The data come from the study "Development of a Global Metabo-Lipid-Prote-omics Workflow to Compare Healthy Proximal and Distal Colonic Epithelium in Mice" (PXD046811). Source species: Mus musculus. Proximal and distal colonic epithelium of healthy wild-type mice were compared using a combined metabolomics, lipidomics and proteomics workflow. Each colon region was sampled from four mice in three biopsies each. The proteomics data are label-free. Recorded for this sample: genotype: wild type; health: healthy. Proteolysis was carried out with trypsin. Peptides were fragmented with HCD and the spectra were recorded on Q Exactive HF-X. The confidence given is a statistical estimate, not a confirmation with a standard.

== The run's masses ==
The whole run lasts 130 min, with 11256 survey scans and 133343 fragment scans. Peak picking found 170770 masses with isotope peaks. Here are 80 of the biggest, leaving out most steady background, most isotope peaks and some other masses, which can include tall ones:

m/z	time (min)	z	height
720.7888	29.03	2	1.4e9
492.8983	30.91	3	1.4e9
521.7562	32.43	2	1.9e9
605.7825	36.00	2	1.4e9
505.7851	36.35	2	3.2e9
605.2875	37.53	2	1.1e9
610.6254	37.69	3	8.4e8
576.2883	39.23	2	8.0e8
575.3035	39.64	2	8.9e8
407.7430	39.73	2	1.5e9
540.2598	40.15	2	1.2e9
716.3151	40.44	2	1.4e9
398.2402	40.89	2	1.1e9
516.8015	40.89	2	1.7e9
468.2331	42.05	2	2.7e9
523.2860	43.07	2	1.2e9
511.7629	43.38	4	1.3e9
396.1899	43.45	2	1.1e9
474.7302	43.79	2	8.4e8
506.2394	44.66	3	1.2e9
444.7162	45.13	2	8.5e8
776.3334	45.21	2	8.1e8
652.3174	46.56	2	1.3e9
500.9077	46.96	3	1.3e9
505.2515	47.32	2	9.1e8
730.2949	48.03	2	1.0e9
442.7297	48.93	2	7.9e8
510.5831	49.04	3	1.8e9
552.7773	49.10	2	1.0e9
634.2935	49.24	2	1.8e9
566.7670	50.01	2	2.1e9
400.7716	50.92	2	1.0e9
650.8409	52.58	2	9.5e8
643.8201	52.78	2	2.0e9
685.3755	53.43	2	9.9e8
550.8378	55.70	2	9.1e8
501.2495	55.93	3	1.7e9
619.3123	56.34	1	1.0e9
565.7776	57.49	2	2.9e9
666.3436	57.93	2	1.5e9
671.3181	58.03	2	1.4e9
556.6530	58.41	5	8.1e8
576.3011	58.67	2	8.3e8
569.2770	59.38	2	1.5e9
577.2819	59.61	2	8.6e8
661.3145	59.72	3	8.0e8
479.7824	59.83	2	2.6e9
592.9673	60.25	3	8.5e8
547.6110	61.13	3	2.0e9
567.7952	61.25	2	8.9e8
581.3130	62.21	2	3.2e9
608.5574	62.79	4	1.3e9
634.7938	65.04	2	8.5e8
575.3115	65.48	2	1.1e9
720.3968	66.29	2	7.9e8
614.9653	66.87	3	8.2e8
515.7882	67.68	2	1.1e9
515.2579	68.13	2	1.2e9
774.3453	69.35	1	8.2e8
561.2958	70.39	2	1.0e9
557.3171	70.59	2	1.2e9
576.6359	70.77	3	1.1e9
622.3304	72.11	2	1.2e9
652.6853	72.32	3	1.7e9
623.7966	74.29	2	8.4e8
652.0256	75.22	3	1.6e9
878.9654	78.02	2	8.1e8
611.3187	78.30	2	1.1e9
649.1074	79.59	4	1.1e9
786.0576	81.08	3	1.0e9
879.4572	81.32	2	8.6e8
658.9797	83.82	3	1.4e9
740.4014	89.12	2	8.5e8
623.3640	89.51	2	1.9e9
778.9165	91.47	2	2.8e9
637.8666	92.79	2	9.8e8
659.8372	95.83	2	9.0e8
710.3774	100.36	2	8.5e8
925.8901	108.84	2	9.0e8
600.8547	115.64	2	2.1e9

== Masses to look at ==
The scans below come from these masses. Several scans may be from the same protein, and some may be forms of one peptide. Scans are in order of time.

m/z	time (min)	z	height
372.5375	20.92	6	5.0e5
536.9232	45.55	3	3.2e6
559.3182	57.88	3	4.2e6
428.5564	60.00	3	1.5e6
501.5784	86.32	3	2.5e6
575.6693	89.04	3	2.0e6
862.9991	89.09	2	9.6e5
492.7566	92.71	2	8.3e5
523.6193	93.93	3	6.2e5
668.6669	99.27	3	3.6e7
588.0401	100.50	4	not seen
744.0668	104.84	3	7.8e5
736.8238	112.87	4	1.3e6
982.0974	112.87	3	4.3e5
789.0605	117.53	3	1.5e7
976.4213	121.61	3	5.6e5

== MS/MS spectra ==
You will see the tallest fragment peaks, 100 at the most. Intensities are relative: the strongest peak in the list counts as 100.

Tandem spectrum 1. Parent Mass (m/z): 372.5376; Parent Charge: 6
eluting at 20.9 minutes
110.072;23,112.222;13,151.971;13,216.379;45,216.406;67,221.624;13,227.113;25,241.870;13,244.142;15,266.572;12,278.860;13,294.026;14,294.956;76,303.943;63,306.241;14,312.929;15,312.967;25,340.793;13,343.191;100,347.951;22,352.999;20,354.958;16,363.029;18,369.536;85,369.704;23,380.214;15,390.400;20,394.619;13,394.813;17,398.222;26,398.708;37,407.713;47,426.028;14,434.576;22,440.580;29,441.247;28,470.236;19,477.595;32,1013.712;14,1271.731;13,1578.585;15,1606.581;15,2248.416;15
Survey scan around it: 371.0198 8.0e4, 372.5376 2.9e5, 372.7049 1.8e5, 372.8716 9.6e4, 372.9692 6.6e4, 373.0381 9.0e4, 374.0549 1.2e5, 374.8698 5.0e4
Peptide: SRPETGRPRPKGPEGERPAR, 0.85 or anything else, 0.15
Source protein: Small ribosomal subunit protein eS10 (Rps10, P63325)
What each peak is: 343.191 (y(6)²⁺), 407.713 (y(7)²⁺), 244.142 (b(2)), 470.236 (b(4)), 440.580 (b(12)³⁺), 398.708 (y(7)-H2O²⁺), 227.113 (b(2)-NH3), 369.536 (prec-H2O⁶⁺), 369.704 (prec-NH3⁶⁺)

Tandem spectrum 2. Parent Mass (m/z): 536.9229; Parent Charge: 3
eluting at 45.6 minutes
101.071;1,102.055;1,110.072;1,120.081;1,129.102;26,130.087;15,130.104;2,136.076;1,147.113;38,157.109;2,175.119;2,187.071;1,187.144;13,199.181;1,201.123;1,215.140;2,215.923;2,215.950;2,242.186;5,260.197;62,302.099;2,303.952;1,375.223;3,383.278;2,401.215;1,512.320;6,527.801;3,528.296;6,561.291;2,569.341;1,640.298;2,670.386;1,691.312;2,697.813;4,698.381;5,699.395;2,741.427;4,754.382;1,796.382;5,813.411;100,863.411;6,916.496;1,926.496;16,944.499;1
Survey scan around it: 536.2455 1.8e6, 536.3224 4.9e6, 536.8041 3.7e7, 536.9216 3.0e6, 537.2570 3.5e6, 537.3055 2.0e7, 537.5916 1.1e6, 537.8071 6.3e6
Peptide: TIDAGC(+57.02)KPYMAPER, 0.90
Source protein: Dual specificity mitogen-activated protein kinase kinase 6 (Map2k6, P70236)
What each peak is: 175.119 (y(1)), 401.215 (y(3)), 863.411 (y(7)), 640.298 (y(11)²⁺), 697.813 (y(12)²⁺), 215.140 (b(2)), 157.109 (y(1)-H2O), 187.144 (a(2)), 102.055 (immonium E), 136.076 (immonium Y)

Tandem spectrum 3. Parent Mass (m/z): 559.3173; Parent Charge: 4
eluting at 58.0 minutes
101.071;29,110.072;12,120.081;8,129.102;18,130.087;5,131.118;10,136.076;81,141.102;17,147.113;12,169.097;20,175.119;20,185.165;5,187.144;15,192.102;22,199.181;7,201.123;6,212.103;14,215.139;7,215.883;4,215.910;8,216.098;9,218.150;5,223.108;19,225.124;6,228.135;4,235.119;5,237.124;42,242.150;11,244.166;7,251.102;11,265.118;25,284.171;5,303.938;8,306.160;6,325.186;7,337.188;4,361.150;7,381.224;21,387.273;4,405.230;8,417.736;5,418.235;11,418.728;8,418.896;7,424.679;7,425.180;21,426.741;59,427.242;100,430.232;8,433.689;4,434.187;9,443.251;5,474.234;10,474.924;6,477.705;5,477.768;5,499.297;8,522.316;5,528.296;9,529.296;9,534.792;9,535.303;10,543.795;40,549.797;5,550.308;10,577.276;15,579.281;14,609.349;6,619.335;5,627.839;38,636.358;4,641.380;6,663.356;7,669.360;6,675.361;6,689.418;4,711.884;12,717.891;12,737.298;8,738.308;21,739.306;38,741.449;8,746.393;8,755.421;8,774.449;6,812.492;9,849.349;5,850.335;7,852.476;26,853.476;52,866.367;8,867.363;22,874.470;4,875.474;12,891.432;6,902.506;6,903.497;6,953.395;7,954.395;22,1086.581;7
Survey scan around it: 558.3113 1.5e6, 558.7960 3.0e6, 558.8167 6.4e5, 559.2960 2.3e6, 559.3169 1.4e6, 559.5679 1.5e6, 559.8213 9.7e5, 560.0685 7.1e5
Peptide: AKSELVLAPAPAPAATHSPLHR, 0.90
Source protein: Sphingosine kinase 2 (Sphk2, Q9JIA7)
What each peak is: 175.119 (y(1)), 522.316 (y(4)), 609.349 (y(5)), 1086.581 (y(10)), 543.795 (y(10)²⁺), 627.839 (y(12)²⁺), 418.896 (y(12)³⁺), 663.356 (y(13)²⁺), 711.884 (y(14)²⁺), 474.924 (y(14)³⁺), 853.476 (y(17)²⁺), 529.296 (b(5)), 741.449 (b(7)), 812.492 (b(8)), 534.792 (y(10)-H2O²⁺), 619.335 (y(12)-NH3²⁺), 110.072 (immonium H)
Further peaks fit a co-eluting peptide: YTPNIFPHK (2+), giving 147.113 (y(1)), 265.118 (b(2)), 284.171 (y(2)), 381.224 (y(3)), 528.296 (y(4)), 641.380 (y(5)), 755.421 (y(6)), 852.476 (y(7))

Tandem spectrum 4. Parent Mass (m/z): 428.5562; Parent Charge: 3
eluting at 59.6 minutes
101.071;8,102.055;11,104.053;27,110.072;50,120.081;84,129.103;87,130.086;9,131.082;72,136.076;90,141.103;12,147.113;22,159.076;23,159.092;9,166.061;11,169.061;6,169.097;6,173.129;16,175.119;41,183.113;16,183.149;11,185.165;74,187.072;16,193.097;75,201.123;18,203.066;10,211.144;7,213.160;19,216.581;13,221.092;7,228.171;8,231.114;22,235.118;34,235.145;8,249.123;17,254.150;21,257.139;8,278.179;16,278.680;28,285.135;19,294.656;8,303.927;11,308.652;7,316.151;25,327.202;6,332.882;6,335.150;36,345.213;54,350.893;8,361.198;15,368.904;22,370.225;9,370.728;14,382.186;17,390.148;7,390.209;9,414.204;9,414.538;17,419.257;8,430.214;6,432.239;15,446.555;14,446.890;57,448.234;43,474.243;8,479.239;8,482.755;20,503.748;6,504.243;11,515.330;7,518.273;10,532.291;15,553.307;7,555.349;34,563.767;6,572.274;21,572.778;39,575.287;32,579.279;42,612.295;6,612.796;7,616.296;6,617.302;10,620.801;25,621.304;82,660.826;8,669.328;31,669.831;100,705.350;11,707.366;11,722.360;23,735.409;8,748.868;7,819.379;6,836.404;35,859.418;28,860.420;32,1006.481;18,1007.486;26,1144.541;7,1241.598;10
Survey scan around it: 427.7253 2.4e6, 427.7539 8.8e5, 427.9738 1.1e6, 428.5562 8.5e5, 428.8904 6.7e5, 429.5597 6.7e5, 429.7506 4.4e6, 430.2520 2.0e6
Peptide: GYVKEQFAWR, 0.99
Source protein: Small ribosomal subunit protein eS10 (Rps10, P63325)
What each peak is: 175.119 (y(1)), 361.198 (y(2)), 432.239 (y(3)), 707.366 (y(5)), 836.404 (y(6)), 482.755 (y(7)²⁺), 532.291 (y(8)²⁺), 221.092 (b(2)), 705.350 (b(6)), 819.379 (y(6)-NH3), 474.243 (y(7)-NH3²⁺), 193.097 (a(2)), 101.071 (immonium Q), 102.055 (immonium E), 120.081 (immonium F), 136.076 (immonium Y), 159.092 (immonium W)
Further peaks fit a co-eluting peptide: VLSAPPHFHFGQTNR (4+), giving 213.160 (b(2)), 390.209 (y(3)), 518.273 (y(4)), 575.287 (y(5)), 722.360 (y(6)), 859.418 (y(7)), 1006.481 (y(8))

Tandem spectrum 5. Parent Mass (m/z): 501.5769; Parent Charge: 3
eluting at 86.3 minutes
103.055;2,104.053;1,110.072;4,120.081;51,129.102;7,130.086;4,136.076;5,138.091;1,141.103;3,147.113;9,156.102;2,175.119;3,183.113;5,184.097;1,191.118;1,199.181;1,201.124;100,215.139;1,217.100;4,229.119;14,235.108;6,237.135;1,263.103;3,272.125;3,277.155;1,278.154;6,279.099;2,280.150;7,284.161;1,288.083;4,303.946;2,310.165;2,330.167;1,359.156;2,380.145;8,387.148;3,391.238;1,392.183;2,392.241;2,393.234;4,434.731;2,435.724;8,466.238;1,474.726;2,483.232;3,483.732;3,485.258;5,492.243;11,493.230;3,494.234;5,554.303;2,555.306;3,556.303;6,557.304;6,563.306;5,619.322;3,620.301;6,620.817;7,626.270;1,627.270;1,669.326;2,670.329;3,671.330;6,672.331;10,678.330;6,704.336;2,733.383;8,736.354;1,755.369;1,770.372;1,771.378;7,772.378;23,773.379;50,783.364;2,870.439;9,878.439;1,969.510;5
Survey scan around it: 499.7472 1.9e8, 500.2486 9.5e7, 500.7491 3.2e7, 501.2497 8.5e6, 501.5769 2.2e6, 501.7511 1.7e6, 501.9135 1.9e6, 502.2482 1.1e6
Peptide: FDDGVVHLC(+57.02)WVR, 0.99
Source protein: Sphingosine kinase 2 (Sphk2, Q9JIA7)
What each peak is: 175.119 (y(1)), 620.301 (y(4)), 733.383 (y(5)), 870.439 (y(6)), 435.724 (y(6)²⁺), 969.510 (y(7)), 485.258 (y(7)²⁺), 563.306 (y(9)²⁺), 620.817 (y(10)²⁺), 678.330 (y(11)²⁺), 263.103 (b(2)), 669.326 (y(11)-H2O²⁺), 235.108 (a(2)), 272.125 (int DGV), 288.083 (int DDG), 387.148 (int DDGV), 110.072 (immonium H), 120.081 (immonium F)

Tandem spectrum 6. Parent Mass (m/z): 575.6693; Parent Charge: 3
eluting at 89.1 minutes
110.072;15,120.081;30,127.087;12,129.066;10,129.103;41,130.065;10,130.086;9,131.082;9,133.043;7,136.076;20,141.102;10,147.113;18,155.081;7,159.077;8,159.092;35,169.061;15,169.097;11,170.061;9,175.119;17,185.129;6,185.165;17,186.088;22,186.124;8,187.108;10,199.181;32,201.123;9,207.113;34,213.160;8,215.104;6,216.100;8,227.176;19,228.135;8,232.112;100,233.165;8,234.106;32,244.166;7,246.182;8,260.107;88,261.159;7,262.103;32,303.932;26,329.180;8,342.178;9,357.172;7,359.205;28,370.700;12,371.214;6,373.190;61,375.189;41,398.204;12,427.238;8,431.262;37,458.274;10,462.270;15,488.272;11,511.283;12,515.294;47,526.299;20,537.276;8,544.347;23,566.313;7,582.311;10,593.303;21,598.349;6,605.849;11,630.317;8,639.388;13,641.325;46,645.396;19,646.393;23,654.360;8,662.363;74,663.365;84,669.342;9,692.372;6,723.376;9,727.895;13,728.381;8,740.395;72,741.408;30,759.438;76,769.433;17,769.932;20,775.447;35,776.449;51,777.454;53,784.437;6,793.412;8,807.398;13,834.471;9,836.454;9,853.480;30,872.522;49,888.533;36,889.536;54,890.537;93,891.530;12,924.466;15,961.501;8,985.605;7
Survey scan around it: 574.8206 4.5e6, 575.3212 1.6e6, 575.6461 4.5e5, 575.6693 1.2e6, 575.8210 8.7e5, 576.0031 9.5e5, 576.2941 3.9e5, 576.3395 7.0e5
Peptide: DVKPSNVLINTLGQVK, 0.99
Source protein: Dual specificity mitogen-activated protein kinase kinase 6 (Map2k6, P70236)
What each peak is: 147.113 (y(1)), 246.182 (y(2)), 431.262 (y(4)), 544.347 (y(5)), 645.396 (y(6)), 759.438 (y(7)), 872.522 (y(8)), 985.605 (y(9)), 215.104 (b(2)), 641.325 (b(6)), 740.395 (b(7)), 370.700 (b(7)²⁺), 853.480 (b(8)), 129.103 (y(1)-H2O), 130.086 (y(1)-NH3), 371.214 (y(7)-H2O²⁺), 836.454 (b(8)-NH3), 187.108 (a(2)), 329.180 (int INT), 398.204 (int PSNV)

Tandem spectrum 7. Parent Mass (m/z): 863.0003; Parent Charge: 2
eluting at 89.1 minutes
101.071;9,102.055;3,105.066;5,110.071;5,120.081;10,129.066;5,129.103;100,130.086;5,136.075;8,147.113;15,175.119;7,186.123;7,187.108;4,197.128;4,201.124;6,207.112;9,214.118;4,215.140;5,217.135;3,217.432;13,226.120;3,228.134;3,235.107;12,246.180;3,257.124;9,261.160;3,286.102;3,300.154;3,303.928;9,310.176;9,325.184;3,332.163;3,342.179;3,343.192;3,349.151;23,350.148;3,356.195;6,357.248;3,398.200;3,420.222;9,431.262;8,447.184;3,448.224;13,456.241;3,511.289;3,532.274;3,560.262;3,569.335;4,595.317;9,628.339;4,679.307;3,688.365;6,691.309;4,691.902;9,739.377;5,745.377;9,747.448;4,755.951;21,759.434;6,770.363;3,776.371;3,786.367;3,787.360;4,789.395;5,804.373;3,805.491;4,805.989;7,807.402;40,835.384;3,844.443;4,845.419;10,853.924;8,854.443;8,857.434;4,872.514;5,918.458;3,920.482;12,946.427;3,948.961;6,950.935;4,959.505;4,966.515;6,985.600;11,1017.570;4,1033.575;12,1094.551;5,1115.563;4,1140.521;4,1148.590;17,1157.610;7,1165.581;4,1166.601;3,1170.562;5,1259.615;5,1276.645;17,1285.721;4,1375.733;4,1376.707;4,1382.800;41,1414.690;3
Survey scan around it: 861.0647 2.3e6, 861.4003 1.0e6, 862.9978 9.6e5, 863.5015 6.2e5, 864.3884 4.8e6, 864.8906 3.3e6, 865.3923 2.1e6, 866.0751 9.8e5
Same neutral mass as scan 6, at another charge and at about the same time. Shared peaks include scan 6's y(1), y(2), y(4), y(7), y(8) and y(9).
Peptide: DVKPSNVLINTLGQVK, 0.99
Source protein: Dual specificity mitogen-activated protein kinase kinase 6 (Map2k6, P70236)
What each peak is: 147.113 (y(1)), 246.180 (y(2)), 431.262 (y(4)), 759.434 (y(7)), 872.514 (y(8)), 985.600 (y(9)), 1382.800 (y(13)), 691.902 (y(13)²⁺), 755.951 (y(14)²⁺), 805.491 (y(15)²⁺), 343.192 (b(3)), 129.103 (y(1)-H2O), 130.086 (y(1)-NH3), 325.184 (b(3)-H2O), 187.108 (a(2)), 101.071 (immonium Q), 805.989 (y(15)²⁺ isotope)

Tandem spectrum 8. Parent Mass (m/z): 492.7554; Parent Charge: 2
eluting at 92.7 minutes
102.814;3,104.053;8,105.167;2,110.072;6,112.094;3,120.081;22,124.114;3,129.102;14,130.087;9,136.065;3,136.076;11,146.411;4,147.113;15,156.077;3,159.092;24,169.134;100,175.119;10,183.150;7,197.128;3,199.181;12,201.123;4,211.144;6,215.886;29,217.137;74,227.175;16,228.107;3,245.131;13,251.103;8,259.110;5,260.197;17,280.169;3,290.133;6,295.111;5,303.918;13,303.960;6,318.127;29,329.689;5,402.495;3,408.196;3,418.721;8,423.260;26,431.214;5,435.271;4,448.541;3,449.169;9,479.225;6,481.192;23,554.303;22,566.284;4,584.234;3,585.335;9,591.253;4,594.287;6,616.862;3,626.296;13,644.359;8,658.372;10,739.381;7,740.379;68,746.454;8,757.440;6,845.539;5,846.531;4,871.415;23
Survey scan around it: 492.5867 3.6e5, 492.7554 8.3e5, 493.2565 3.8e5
Peptide: LMWMYLK, 0.99
Source protein: Coiled-coil domain-containing protein 127 (Ccdc127, Q3TC33)
What each peak is: 147.113 (y(1)), 260.197 (y(2)), 423.260 (y(3)), 554.303 (y(4)), 740.379 (y(5)), 871.415 (y(6)), 245.131 (b(2)), 431.214 (b(3)), 129.102 (y(1)-H2O), 130.087 (y(1)-NH3), 217.137 (a(2)), 408.196 (int MYL), 449.169 (int MWM), 481.192 (int WMY), 104.053 (immonium M), 136.076 (immonium Y), 159.092 (immonium W)

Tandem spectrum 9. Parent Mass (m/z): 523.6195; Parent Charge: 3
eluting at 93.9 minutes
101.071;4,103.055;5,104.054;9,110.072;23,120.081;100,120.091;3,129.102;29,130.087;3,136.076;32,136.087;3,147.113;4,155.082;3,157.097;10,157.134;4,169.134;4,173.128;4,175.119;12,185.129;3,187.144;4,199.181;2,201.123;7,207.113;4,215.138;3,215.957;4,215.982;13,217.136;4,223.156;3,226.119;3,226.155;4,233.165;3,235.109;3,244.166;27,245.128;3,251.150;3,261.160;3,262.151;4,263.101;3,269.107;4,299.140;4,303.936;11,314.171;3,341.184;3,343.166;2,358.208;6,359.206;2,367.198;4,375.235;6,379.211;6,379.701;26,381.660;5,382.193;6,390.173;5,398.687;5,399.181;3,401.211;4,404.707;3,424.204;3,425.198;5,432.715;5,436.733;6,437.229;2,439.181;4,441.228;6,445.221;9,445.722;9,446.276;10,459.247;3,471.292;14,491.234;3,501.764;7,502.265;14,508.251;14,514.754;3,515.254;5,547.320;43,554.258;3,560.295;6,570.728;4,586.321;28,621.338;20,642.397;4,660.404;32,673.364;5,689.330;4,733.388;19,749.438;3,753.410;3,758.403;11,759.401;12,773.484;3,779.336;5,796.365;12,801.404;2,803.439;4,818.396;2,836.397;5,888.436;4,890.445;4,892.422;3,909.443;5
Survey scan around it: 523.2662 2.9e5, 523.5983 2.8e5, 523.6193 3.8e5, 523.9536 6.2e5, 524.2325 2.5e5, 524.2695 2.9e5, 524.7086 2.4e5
Peptide: YDKFNQILTALSR, 0.99
Source protein: Breast cancer anti-estrogen resistance protein 3 homolog (Bcar3, Q9QZK2)
What each peak is: 175.119 (y(1)), 262.151 (y(2)), 375.235 (y(3)), 446.276 (y(4)), 547.320 (y(5)), 660.404 (y(6)), 773.484 (y(7)), 554.258 (b(4)), 796.365 (b(6)), 398.687 (b(6)²⁺), 909.443 (b(7)), 245.128 (y(2)-NH3), 358.208 (y(3)-NH3), 642.397 (y(6)-H2O), 390.173 (b(3)-NH3), 779.336 (b(6)-NH3), 892.422 (b(7)-NH3), 101.071 (immonium Q), 120.081 (immonium F), 136.076 (immonium Y)
Further peaks fit a co-eluting peptide: FKYYSFFDLNPK (3+), giving 147.113 (y(1)), 244.166 (y(2)), 471.292 (y(4)), 586.321 (y(5)), 689.330 (b(5)), 733.388 (y(6)), 836.397 (b(6))

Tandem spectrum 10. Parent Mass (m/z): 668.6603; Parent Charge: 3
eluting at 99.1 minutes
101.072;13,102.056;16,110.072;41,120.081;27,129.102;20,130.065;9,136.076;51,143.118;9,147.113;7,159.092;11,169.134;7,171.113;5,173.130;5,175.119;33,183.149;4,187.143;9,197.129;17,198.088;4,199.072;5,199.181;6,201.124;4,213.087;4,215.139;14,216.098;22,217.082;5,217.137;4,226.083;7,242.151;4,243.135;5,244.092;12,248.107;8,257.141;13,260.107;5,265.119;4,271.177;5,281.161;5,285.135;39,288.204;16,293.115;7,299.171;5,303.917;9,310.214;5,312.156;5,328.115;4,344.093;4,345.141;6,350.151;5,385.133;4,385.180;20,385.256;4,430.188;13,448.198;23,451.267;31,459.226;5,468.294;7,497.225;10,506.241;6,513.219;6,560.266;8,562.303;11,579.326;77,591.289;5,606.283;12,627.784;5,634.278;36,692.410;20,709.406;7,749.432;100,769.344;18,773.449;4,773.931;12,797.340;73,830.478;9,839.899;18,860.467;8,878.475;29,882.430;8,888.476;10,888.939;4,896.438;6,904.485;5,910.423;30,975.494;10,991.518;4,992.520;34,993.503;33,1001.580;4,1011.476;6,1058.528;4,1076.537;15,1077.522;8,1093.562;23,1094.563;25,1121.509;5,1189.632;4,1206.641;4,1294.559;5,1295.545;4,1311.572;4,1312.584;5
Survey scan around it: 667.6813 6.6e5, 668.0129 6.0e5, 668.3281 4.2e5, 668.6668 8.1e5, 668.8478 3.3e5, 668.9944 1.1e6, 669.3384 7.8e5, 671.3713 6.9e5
Peptide: HFYWYLTN(+0.98)EGIQYLR, 0.50 or HFYWYLTNEGIQYLR picked at isotope +1, 0.50
Source protein: Small ribosomal subunit protein eS10 (Rps10, P63325)
What each peak is, assuming the first: 175.119 (y(1)), 288.204 (y(2)), 451.267 (y(3)), 579.326 (y(4)), 692.410 (y(5)), 749.432 (y(6)), 878.475 (y(7)), 993.503 (y(8)), 285.135 (b(2)), 448.198 (b(3)), 634.278 (b(4)), 797.340 (b(5)), 910.423 (b(6)), 1011.476 (b(7)), 506.241 (b(7)²⁺), 271.177 (y(2)-NH3), 562.303 (y(4)-NH3), 860.467 (y(7)-H2O), 975.494 (y(8)-H2O), 1076.537 (y(9)-H2O), 1077.522 (y(9)-NH3), 1189.632 (y(10)-H2O), 430.188 (b(3)-H2O), 1294.559 (b(10)-H2O), 1295.545 (b(10)-NH3), 257.141 (a(2)), 606.283 (a(4)), 769.344 (a(5)), 882.430 (a(6)), 143.118 (int GI-CO), 171.113 (int GI), 187.143 (int LT-CO), 197.129 (int LT-H2O), 199.072 (int TN(+0.98)-H2O), 215.139 (int LT), 217.082 (int TN(+0.98)), 242.151 (int IQ), 299.171 (int GIQ), 350.151 (int YW), 101.072 (immonium Q), 102.056 (immonium E), 110.072 (immonium H), 120.081 (immonium F), 136.076 (immonium Y), 159.092 (immonium W)

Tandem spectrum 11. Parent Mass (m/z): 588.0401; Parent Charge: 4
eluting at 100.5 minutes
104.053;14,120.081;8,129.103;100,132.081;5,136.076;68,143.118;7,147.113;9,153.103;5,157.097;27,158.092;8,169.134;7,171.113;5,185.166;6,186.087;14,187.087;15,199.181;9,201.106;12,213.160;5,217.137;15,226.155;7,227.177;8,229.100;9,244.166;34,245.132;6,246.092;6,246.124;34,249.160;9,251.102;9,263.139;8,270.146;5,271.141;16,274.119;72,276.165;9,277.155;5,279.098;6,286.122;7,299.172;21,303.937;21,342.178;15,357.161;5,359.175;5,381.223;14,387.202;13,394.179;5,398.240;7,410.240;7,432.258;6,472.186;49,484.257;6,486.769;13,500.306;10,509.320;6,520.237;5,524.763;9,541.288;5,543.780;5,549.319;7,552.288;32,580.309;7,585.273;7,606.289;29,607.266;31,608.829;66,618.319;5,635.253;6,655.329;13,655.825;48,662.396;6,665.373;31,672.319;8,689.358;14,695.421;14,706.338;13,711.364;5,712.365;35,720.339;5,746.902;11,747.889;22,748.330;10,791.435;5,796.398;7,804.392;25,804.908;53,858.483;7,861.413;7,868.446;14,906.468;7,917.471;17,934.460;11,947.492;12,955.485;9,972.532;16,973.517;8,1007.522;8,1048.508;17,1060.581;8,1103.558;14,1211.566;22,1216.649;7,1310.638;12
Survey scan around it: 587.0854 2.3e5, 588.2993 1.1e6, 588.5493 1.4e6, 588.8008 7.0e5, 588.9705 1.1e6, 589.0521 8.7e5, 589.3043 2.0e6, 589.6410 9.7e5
Peptide: not identified

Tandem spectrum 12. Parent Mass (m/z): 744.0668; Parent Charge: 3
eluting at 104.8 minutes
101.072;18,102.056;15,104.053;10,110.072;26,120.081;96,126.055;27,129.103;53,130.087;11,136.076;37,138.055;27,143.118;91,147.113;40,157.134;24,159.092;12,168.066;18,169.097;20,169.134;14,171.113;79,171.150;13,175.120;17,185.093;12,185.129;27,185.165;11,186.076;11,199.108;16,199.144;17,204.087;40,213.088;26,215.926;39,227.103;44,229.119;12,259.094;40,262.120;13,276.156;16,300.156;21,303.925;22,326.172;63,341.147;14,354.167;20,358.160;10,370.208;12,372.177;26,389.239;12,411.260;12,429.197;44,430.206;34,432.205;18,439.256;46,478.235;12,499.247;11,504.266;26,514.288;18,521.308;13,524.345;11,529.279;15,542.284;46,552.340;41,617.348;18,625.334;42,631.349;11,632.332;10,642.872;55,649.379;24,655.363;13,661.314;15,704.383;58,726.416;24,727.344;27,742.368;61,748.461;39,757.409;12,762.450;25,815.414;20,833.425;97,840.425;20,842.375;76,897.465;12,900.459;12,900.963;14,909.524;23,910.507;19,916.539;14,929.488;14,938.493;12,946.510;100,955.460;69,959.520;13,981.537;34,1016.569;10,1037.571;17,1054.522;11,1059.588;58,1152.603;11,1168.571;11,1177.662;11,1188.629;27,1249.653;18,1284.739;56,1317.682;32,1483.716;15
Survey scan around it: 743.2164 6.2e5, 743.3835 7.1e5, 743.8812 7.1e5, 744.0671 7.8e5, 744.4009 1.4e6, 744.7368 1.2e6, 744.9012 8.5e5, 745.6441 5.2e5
Peptide: IAGQLKDPGTPDQFLQNFLK, 0.99
Source protein: Sulfotransferase 2B1 (Sult2b1, O35400)
What each peak is: 147.113 (y(1)), 521.308 (y(4)), 762.450 (y(6)), 909.524 (y(7)), 1037.571 (y(8)), 1152.603 (y(9)), 1249.653 (y(10)), 625.334 (y(10)²⁺), 185.129 (b(2)), 370.208 (b(4)), 726.416 (b(7)), 981.537 (b(10)), 129.103 (y(1)-H2O), 130.087 (y(1)-NH3), 632.332 (y(5)-NH3), 157.134 (a(2)), 101.072 (immonium Q), 120.081 (immonium F)

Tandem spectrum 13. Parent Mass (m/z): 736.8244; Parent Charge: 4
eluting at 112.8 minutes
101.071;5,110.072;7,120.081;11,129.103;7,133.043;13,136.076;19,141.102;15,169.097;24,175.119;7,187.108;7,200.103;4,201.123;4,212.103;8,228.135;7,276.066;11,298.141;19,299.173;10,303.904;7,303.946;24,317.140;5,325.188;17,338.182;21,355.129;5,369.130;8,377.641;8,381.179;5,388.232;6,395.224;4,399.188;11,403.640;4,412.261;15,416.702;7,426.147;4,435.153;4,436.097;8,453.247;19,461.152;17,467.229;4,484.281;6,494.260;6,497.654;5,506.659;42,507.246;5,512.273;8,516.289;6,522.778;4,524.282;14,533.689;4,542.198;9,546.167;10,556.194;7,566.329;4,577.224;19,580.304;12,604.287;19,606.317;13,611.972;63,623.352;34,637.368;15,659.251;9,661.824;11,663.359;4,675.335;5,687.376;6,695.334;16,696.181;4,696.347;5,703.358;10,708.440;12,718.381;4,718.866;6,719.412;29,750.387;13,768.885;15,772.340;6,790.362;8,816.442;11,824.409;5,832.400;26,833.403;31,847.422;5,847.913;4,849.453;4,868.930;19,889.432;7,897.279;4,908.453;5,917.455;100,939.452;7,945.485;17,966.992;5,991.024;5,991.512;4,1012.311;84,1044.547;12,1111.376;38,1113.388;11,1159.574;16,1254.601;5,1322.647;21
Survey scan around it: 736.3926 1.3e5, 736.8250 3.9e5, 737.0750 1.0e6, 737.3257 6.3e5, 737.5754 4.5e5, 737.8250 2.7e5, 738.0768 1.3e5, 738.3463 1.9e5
Peptide: C(+57.02)RMEC(+57.02)C(+57.02)DVPAETLYDVLHDIEYR, 0.99
Source protein: START domain-containing protein 10 (Stard10, Q9JMD3)
What each peak is: 175.119 (y(1)), 338.182 (y(2)), 467.229 (y(3)), 580.304 (y(4)), 695.334 (y(5)), 832.400 (y(6)), 416.702 (y(6)²⁺), 945.485 (y(7)), 1044.547 (y(8)), 522.778 (y(8)²⁺), 1159.574 (y(9)), 1322.647 (y(10)), 661.824 (y(10)²⁺), 768.885 (y(12)²⁺), 833.403 (y(13)²⁺), 868.930 (y(14)²⁺), 917.455 (y(15)²⁺), 611.972 (y(15)³⁺), 966.992 (y(16)²⁺), 317.140 (b(2)), 577.224 (b(4)), 369.130 (b(5)²⁺), 897.279 (b(6)), 1012.311 (b(7)), 506.659 (b(7)²⁺), 1111.376 (b(8)), 556.194 (b(8)²⁺), 824.409 (y(13)-H2O²⁺), 908.453 (y(15)-H2O²⁺), 497.654 (b(7)-H2O²⁺), 133.043 (a(1)), 141.102 (int PA-CO), 169.097 (int PA), 276.066 (int C(+57.02)D), 298.141 (int PAE), 399.188 (int PAET), 436.097 (int C(+57.02)C(+57.02)D), 507.246 (int ETLY), 512.273 (int PAETL), 675.335 (int PAETLY), 110.072 (immonium H), 136.076 (immonium Y)

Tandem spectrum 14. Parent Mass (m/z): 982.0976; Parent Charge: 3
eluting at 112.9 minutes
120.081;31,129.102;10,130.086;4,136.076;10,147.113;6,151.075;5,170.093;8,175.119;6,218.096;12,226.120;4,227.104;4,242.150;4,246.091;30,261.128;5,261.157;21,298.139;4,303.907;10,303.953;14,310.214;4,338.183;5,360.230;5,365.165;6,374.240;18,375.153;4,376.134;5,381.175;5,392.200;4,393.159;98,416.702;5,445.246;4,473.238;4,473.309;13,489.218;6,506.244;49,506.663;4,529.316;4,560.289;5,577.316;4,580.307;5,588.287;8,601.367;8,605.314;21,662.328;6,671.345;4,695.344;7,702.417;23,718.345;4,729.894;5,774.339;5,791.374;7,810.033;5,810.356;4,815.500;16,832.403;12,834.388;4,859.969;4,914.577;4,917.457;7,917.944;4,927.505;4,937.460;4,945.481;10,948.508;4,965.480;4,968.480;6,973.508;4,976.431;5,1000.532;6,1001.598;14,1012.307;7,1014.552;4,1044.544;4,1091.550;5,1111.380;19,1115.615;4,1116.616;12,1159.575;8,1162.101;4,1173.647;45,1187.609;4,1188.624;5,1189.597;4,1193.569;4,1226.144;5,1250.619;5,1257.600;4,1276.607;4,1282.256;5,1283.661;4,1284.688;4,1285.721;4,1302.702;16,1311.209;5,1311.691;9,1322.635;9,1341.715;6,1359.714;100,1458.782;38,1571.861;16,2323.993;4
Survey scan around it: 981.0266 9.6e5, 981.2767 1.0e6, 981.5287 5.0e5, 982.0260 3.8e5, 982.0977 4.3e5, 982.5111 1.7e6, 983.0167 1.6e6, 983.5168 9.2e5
The same neutral mass as scan 13, in a different charge state and at about the same time. Shared peaks include that scan's y(5), y(6), y(6)²⁺, y(7), y(8), y(9), y(10) and y(15)²⁺.
Peptide: C(+57.02)RMEC(+57.02)C(+57.02)DVPAETLYDVLHDIEYR, 0.90
Source protein: START domain-containing protein 10 (Stard10, Q9JMD3)
What each peak is: 175.119 (y(1)), 338.183 (y(2)), 580.307 (y(4)), 695.344 (y(5)), 832.403 (y(6)), 416.702 (y(6)²⁺), 945.481 (y(7)), 473.238 (y(7)²⁺), 1044.544 (y(8)), 1159.575 (y(9)), 1322.635 (y(10)), 917.457 (y(15)²⁺), 1012.307 (b(7)), 506.663 (b(7)²⁺), 1111.380 (b(8)), 976.431 (prec-NH3³⁺), 136.076 (immonium Y)
Further peaks fit a co-eluting peptide: NMFLVGEGDSVITQVLNK (2+), giving 147.113 (y(1)), 246.091 (b(2)), 261.157 (y(2)), 374.240 (y(3)), 393.159 (b(3)), 473.309 (y(4)), 506.244 (b(4)), 601.367 (y(5)), 605.314 (b(5)), 702.417 (y(6)), 791.374 (b(7)), 815.500 (y(7)), 1001.598 (y(9)), 1173.647 (y(11)), 1359.714 (y(13)), 1458.782 (y(14)), 1571.861 (y(15))

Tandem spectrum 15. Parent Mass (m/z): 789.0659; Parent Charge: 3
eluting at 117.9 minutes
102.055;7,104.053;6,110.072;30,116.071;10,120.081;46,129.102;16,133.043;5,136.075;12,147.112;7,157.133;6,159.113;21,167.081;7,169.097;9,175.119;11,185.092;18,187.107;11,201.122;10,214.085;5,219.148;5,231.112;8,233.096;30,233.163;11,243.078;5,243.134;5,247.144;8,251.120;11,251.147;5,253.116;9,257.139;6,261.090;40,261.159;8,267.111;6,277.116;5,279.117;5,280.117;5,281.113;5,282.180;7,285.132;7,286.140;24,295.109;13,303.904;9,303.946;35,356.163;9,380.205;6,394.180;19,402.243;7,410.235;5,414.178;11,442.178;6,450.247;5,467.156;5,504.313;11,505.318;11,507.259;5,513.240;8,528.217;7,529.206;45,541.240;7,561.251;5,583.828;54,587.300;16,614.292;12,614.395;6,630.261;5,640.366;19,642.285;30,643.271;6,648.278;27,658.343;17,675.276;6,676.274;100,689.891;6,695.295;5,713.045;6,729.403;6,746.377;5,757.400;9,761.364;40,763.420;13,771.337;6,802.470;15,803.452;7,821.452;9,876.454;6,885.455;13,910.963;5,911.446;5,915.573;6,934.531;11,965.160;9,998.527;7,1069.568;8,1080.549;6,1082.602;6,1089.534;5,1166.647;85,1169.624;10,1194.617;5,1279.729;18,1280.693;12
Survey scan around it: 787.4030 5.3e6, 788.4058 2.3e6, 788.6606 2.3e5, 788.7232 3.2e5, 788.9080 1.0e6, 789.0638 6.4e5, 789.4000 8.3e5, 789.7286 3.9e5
Peptide: EMLGDFM(+15.99)FVIPALQVAHFQR, 0.99
Source protein: Pyrethroid hydrolase Ces2a (Ces2a, Q8QZR3)
What each peak is: 175.119 (y(1)), 450.247 (y(3)), 587.300 (y(4)), 658.343 (y(5)), 757.400 (y(6)), 1166.647 (y(10)), 583.828 (y(10)²⁺), 1279.729 (y(11)), 640.366 (y(11)²⁺), 261.090 (b(2)), 243.078 (b(2)-H2O), 356.163 (b(3)-H2O), 528.217 (b(5)-H2O), 675.276 (b(6)-H2O), 102.055 (a(1)), 233.096 (a(2)), 282.180 (int IPA), 286.140 (int LGD), 394.180 (int M(+15.99)FV), 442.178 (int FM(+15.99)F), 467.156 (int GDFM(+15.99)), 104.053 (immonium M), 110.072 (immonium H), 120.081 (immonium F)

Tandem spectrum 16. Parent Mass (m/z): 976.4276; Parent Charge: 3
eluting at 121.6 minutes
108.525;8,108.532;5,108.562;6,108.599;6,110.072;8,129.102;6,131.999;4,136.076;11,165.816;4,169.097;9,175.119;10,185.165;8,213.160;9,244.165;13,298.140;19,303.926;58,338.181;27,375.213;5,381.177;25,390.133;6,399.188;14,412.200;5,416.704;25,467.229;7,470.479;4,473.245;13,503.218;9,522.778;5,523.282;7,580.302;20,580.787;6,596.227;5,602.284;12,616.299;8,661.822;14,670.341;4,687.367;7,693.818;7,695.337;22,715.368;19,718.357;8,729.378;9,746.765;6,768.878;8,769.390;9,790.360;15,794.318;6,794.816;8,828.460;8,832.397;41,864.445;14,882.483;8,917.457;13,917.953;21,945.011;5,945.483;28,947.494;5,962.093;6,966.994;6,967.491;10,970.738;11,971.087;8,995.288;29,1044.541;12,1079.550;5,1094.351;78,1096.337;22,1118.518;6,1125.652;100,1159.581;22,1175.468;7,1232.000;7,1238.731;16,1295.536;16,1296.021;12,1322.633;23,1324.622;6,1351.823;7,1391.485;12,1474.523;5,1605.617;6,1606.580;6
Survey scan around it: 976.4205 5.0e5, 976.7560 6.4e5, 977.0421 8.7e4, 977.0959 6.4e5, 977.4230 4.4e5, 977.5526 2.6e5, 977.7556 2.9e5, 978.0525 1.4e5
Against scan 13, this peptide measures about 17.01 Da lighter. Shared peaks include that scan's y(8), y(8)²⁺, y(9), y(10), y(10)²⁺, y(12)²⁺, y(15)²⁺ and y(16)²⁺. Moved by the same mass: scan 13's b(7) to 995.288, b(8) to 1094.351.
Peptide: C(+39.99)RMEC(+57.02)C(+57.02)DVPAETLYDVLHDIEYR, 0.70 or anything else, 0.30
Source protein: START domain-containing protein 10 (Stard10, Q9JMD3), if the peptide is right
What each peak is: 175.119 (y(1)), 338.181 (y(2)), 467.229 (y(3)), 580.302 (y(4)), 695.337 (y(5)), 832.397 (y(6)), 416.704 (y(6)²⁺), 945.483 (y(7)), 473.245 (y(7)²⁺), 1044.541 (y(8)), 522.778 (y(8)²⁺), 1159.581 (y(9)), 1322.633 (y(10)), 661.822 (y(10)²⁺), 718.357 (y(11)²⁺), 768.878 (y(12)²⁺), 917.457 (y(15)²⁺), 966.994 (y(16)²⁺), 995.288 (b(7)), 1094.351 (b(8)), 1391.485 (b(11)), 746.765 (b(12)²⁺), 1605.617 (b(13)), 1295.536 (b(21)²⁺), 1474.523 (b(12)-H2O), 794.318 (b(13)-H2O²⁺), 970.738 (prec-NH3³⁺), 169.097 (int PA), 185.165 (int VL-CO), 213.160 (int VL), 298.140 (int PAE), 399.188 (int PAET), 110.072 (immonium H), 136.076 (immonium Y), 523.282 (y(8)²⁺ isotope), 794.816 (b(13)-H2O²⁺ isotope), 917.953 (y(15)²⁺ isotope), 967.491 (y(16)²⁺ isotope)

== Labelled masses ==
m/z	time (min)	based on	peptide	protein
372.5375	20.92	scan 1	SRPETGRPRPKGPEGERPAR	Rps10
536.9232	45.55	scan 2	TIDAGC(+57.02)KPYMAPER	Map2k6
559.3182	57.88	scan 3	AKSELVLAPAPAPAATHSPLHR	Sphk2
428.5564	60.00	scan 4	GYVKEQFAWR	Rps10
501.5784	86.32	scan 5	FDDGVVHLC(+57.02)WVR	Sphk2
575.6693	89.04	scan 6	DVKPSNVLINTLGQVK	Map2k6
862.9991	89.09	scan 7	DVKPSNVLINTLGQVK	Map2k6
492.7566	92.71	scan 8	LMWMYLK	Ccdc127
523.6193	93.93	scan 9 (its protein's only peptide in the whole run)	YDKFNQILTALSR	Bcar3 (rests on one peptide)
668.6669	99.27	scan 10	HFYWYLTN(+0.98)EGIQYLR (uncertain)	Rps10
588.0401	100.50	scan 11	unknown	-
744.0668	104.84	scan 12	IAGQLKDPGTPDQFLQNFLK	Sult2b1
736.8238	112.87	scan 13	C(+57.02)RMEC(+57.02)C(+57.02)DVPAETLYDVLHDIEYR	Stard10
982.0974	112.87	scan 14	C(+57.02)RMEC(+57.02)C(+57.02)DVPAETLYDVLHDIEYR	Stard10
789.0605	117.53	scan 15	EMLGDFM(+15.99)FVIPALQVAHFQR	Ces2a
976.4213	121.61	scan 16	C(+39.99)RMEC(+57.02)C(+57.02)DVPAETLYDVLHDIEYR (uncertain)	Stard10, if the peptide is right

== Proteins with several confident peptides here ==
- Scans 1, 4 and 10: 3 peptides of Small ribosomal subunit protein eS10 (Rps10, P63325). These scans cover residues 56-80 and 97-116 of its 165 residues.
- Scans 2, 6 and 7: 2 peptides of Dual specificity mitogen-activated protein kinase kinase 6 (Map2k6, P70236). These scans cover residues 179-194 and 211-224 of its 334 residues.
- Scans 3 and 5: 2 peptides of Sphingosine kinase 2 (Sphk2, Q9JIA7). These scans cover residues 362-383 and 525-536 of its 617 residues.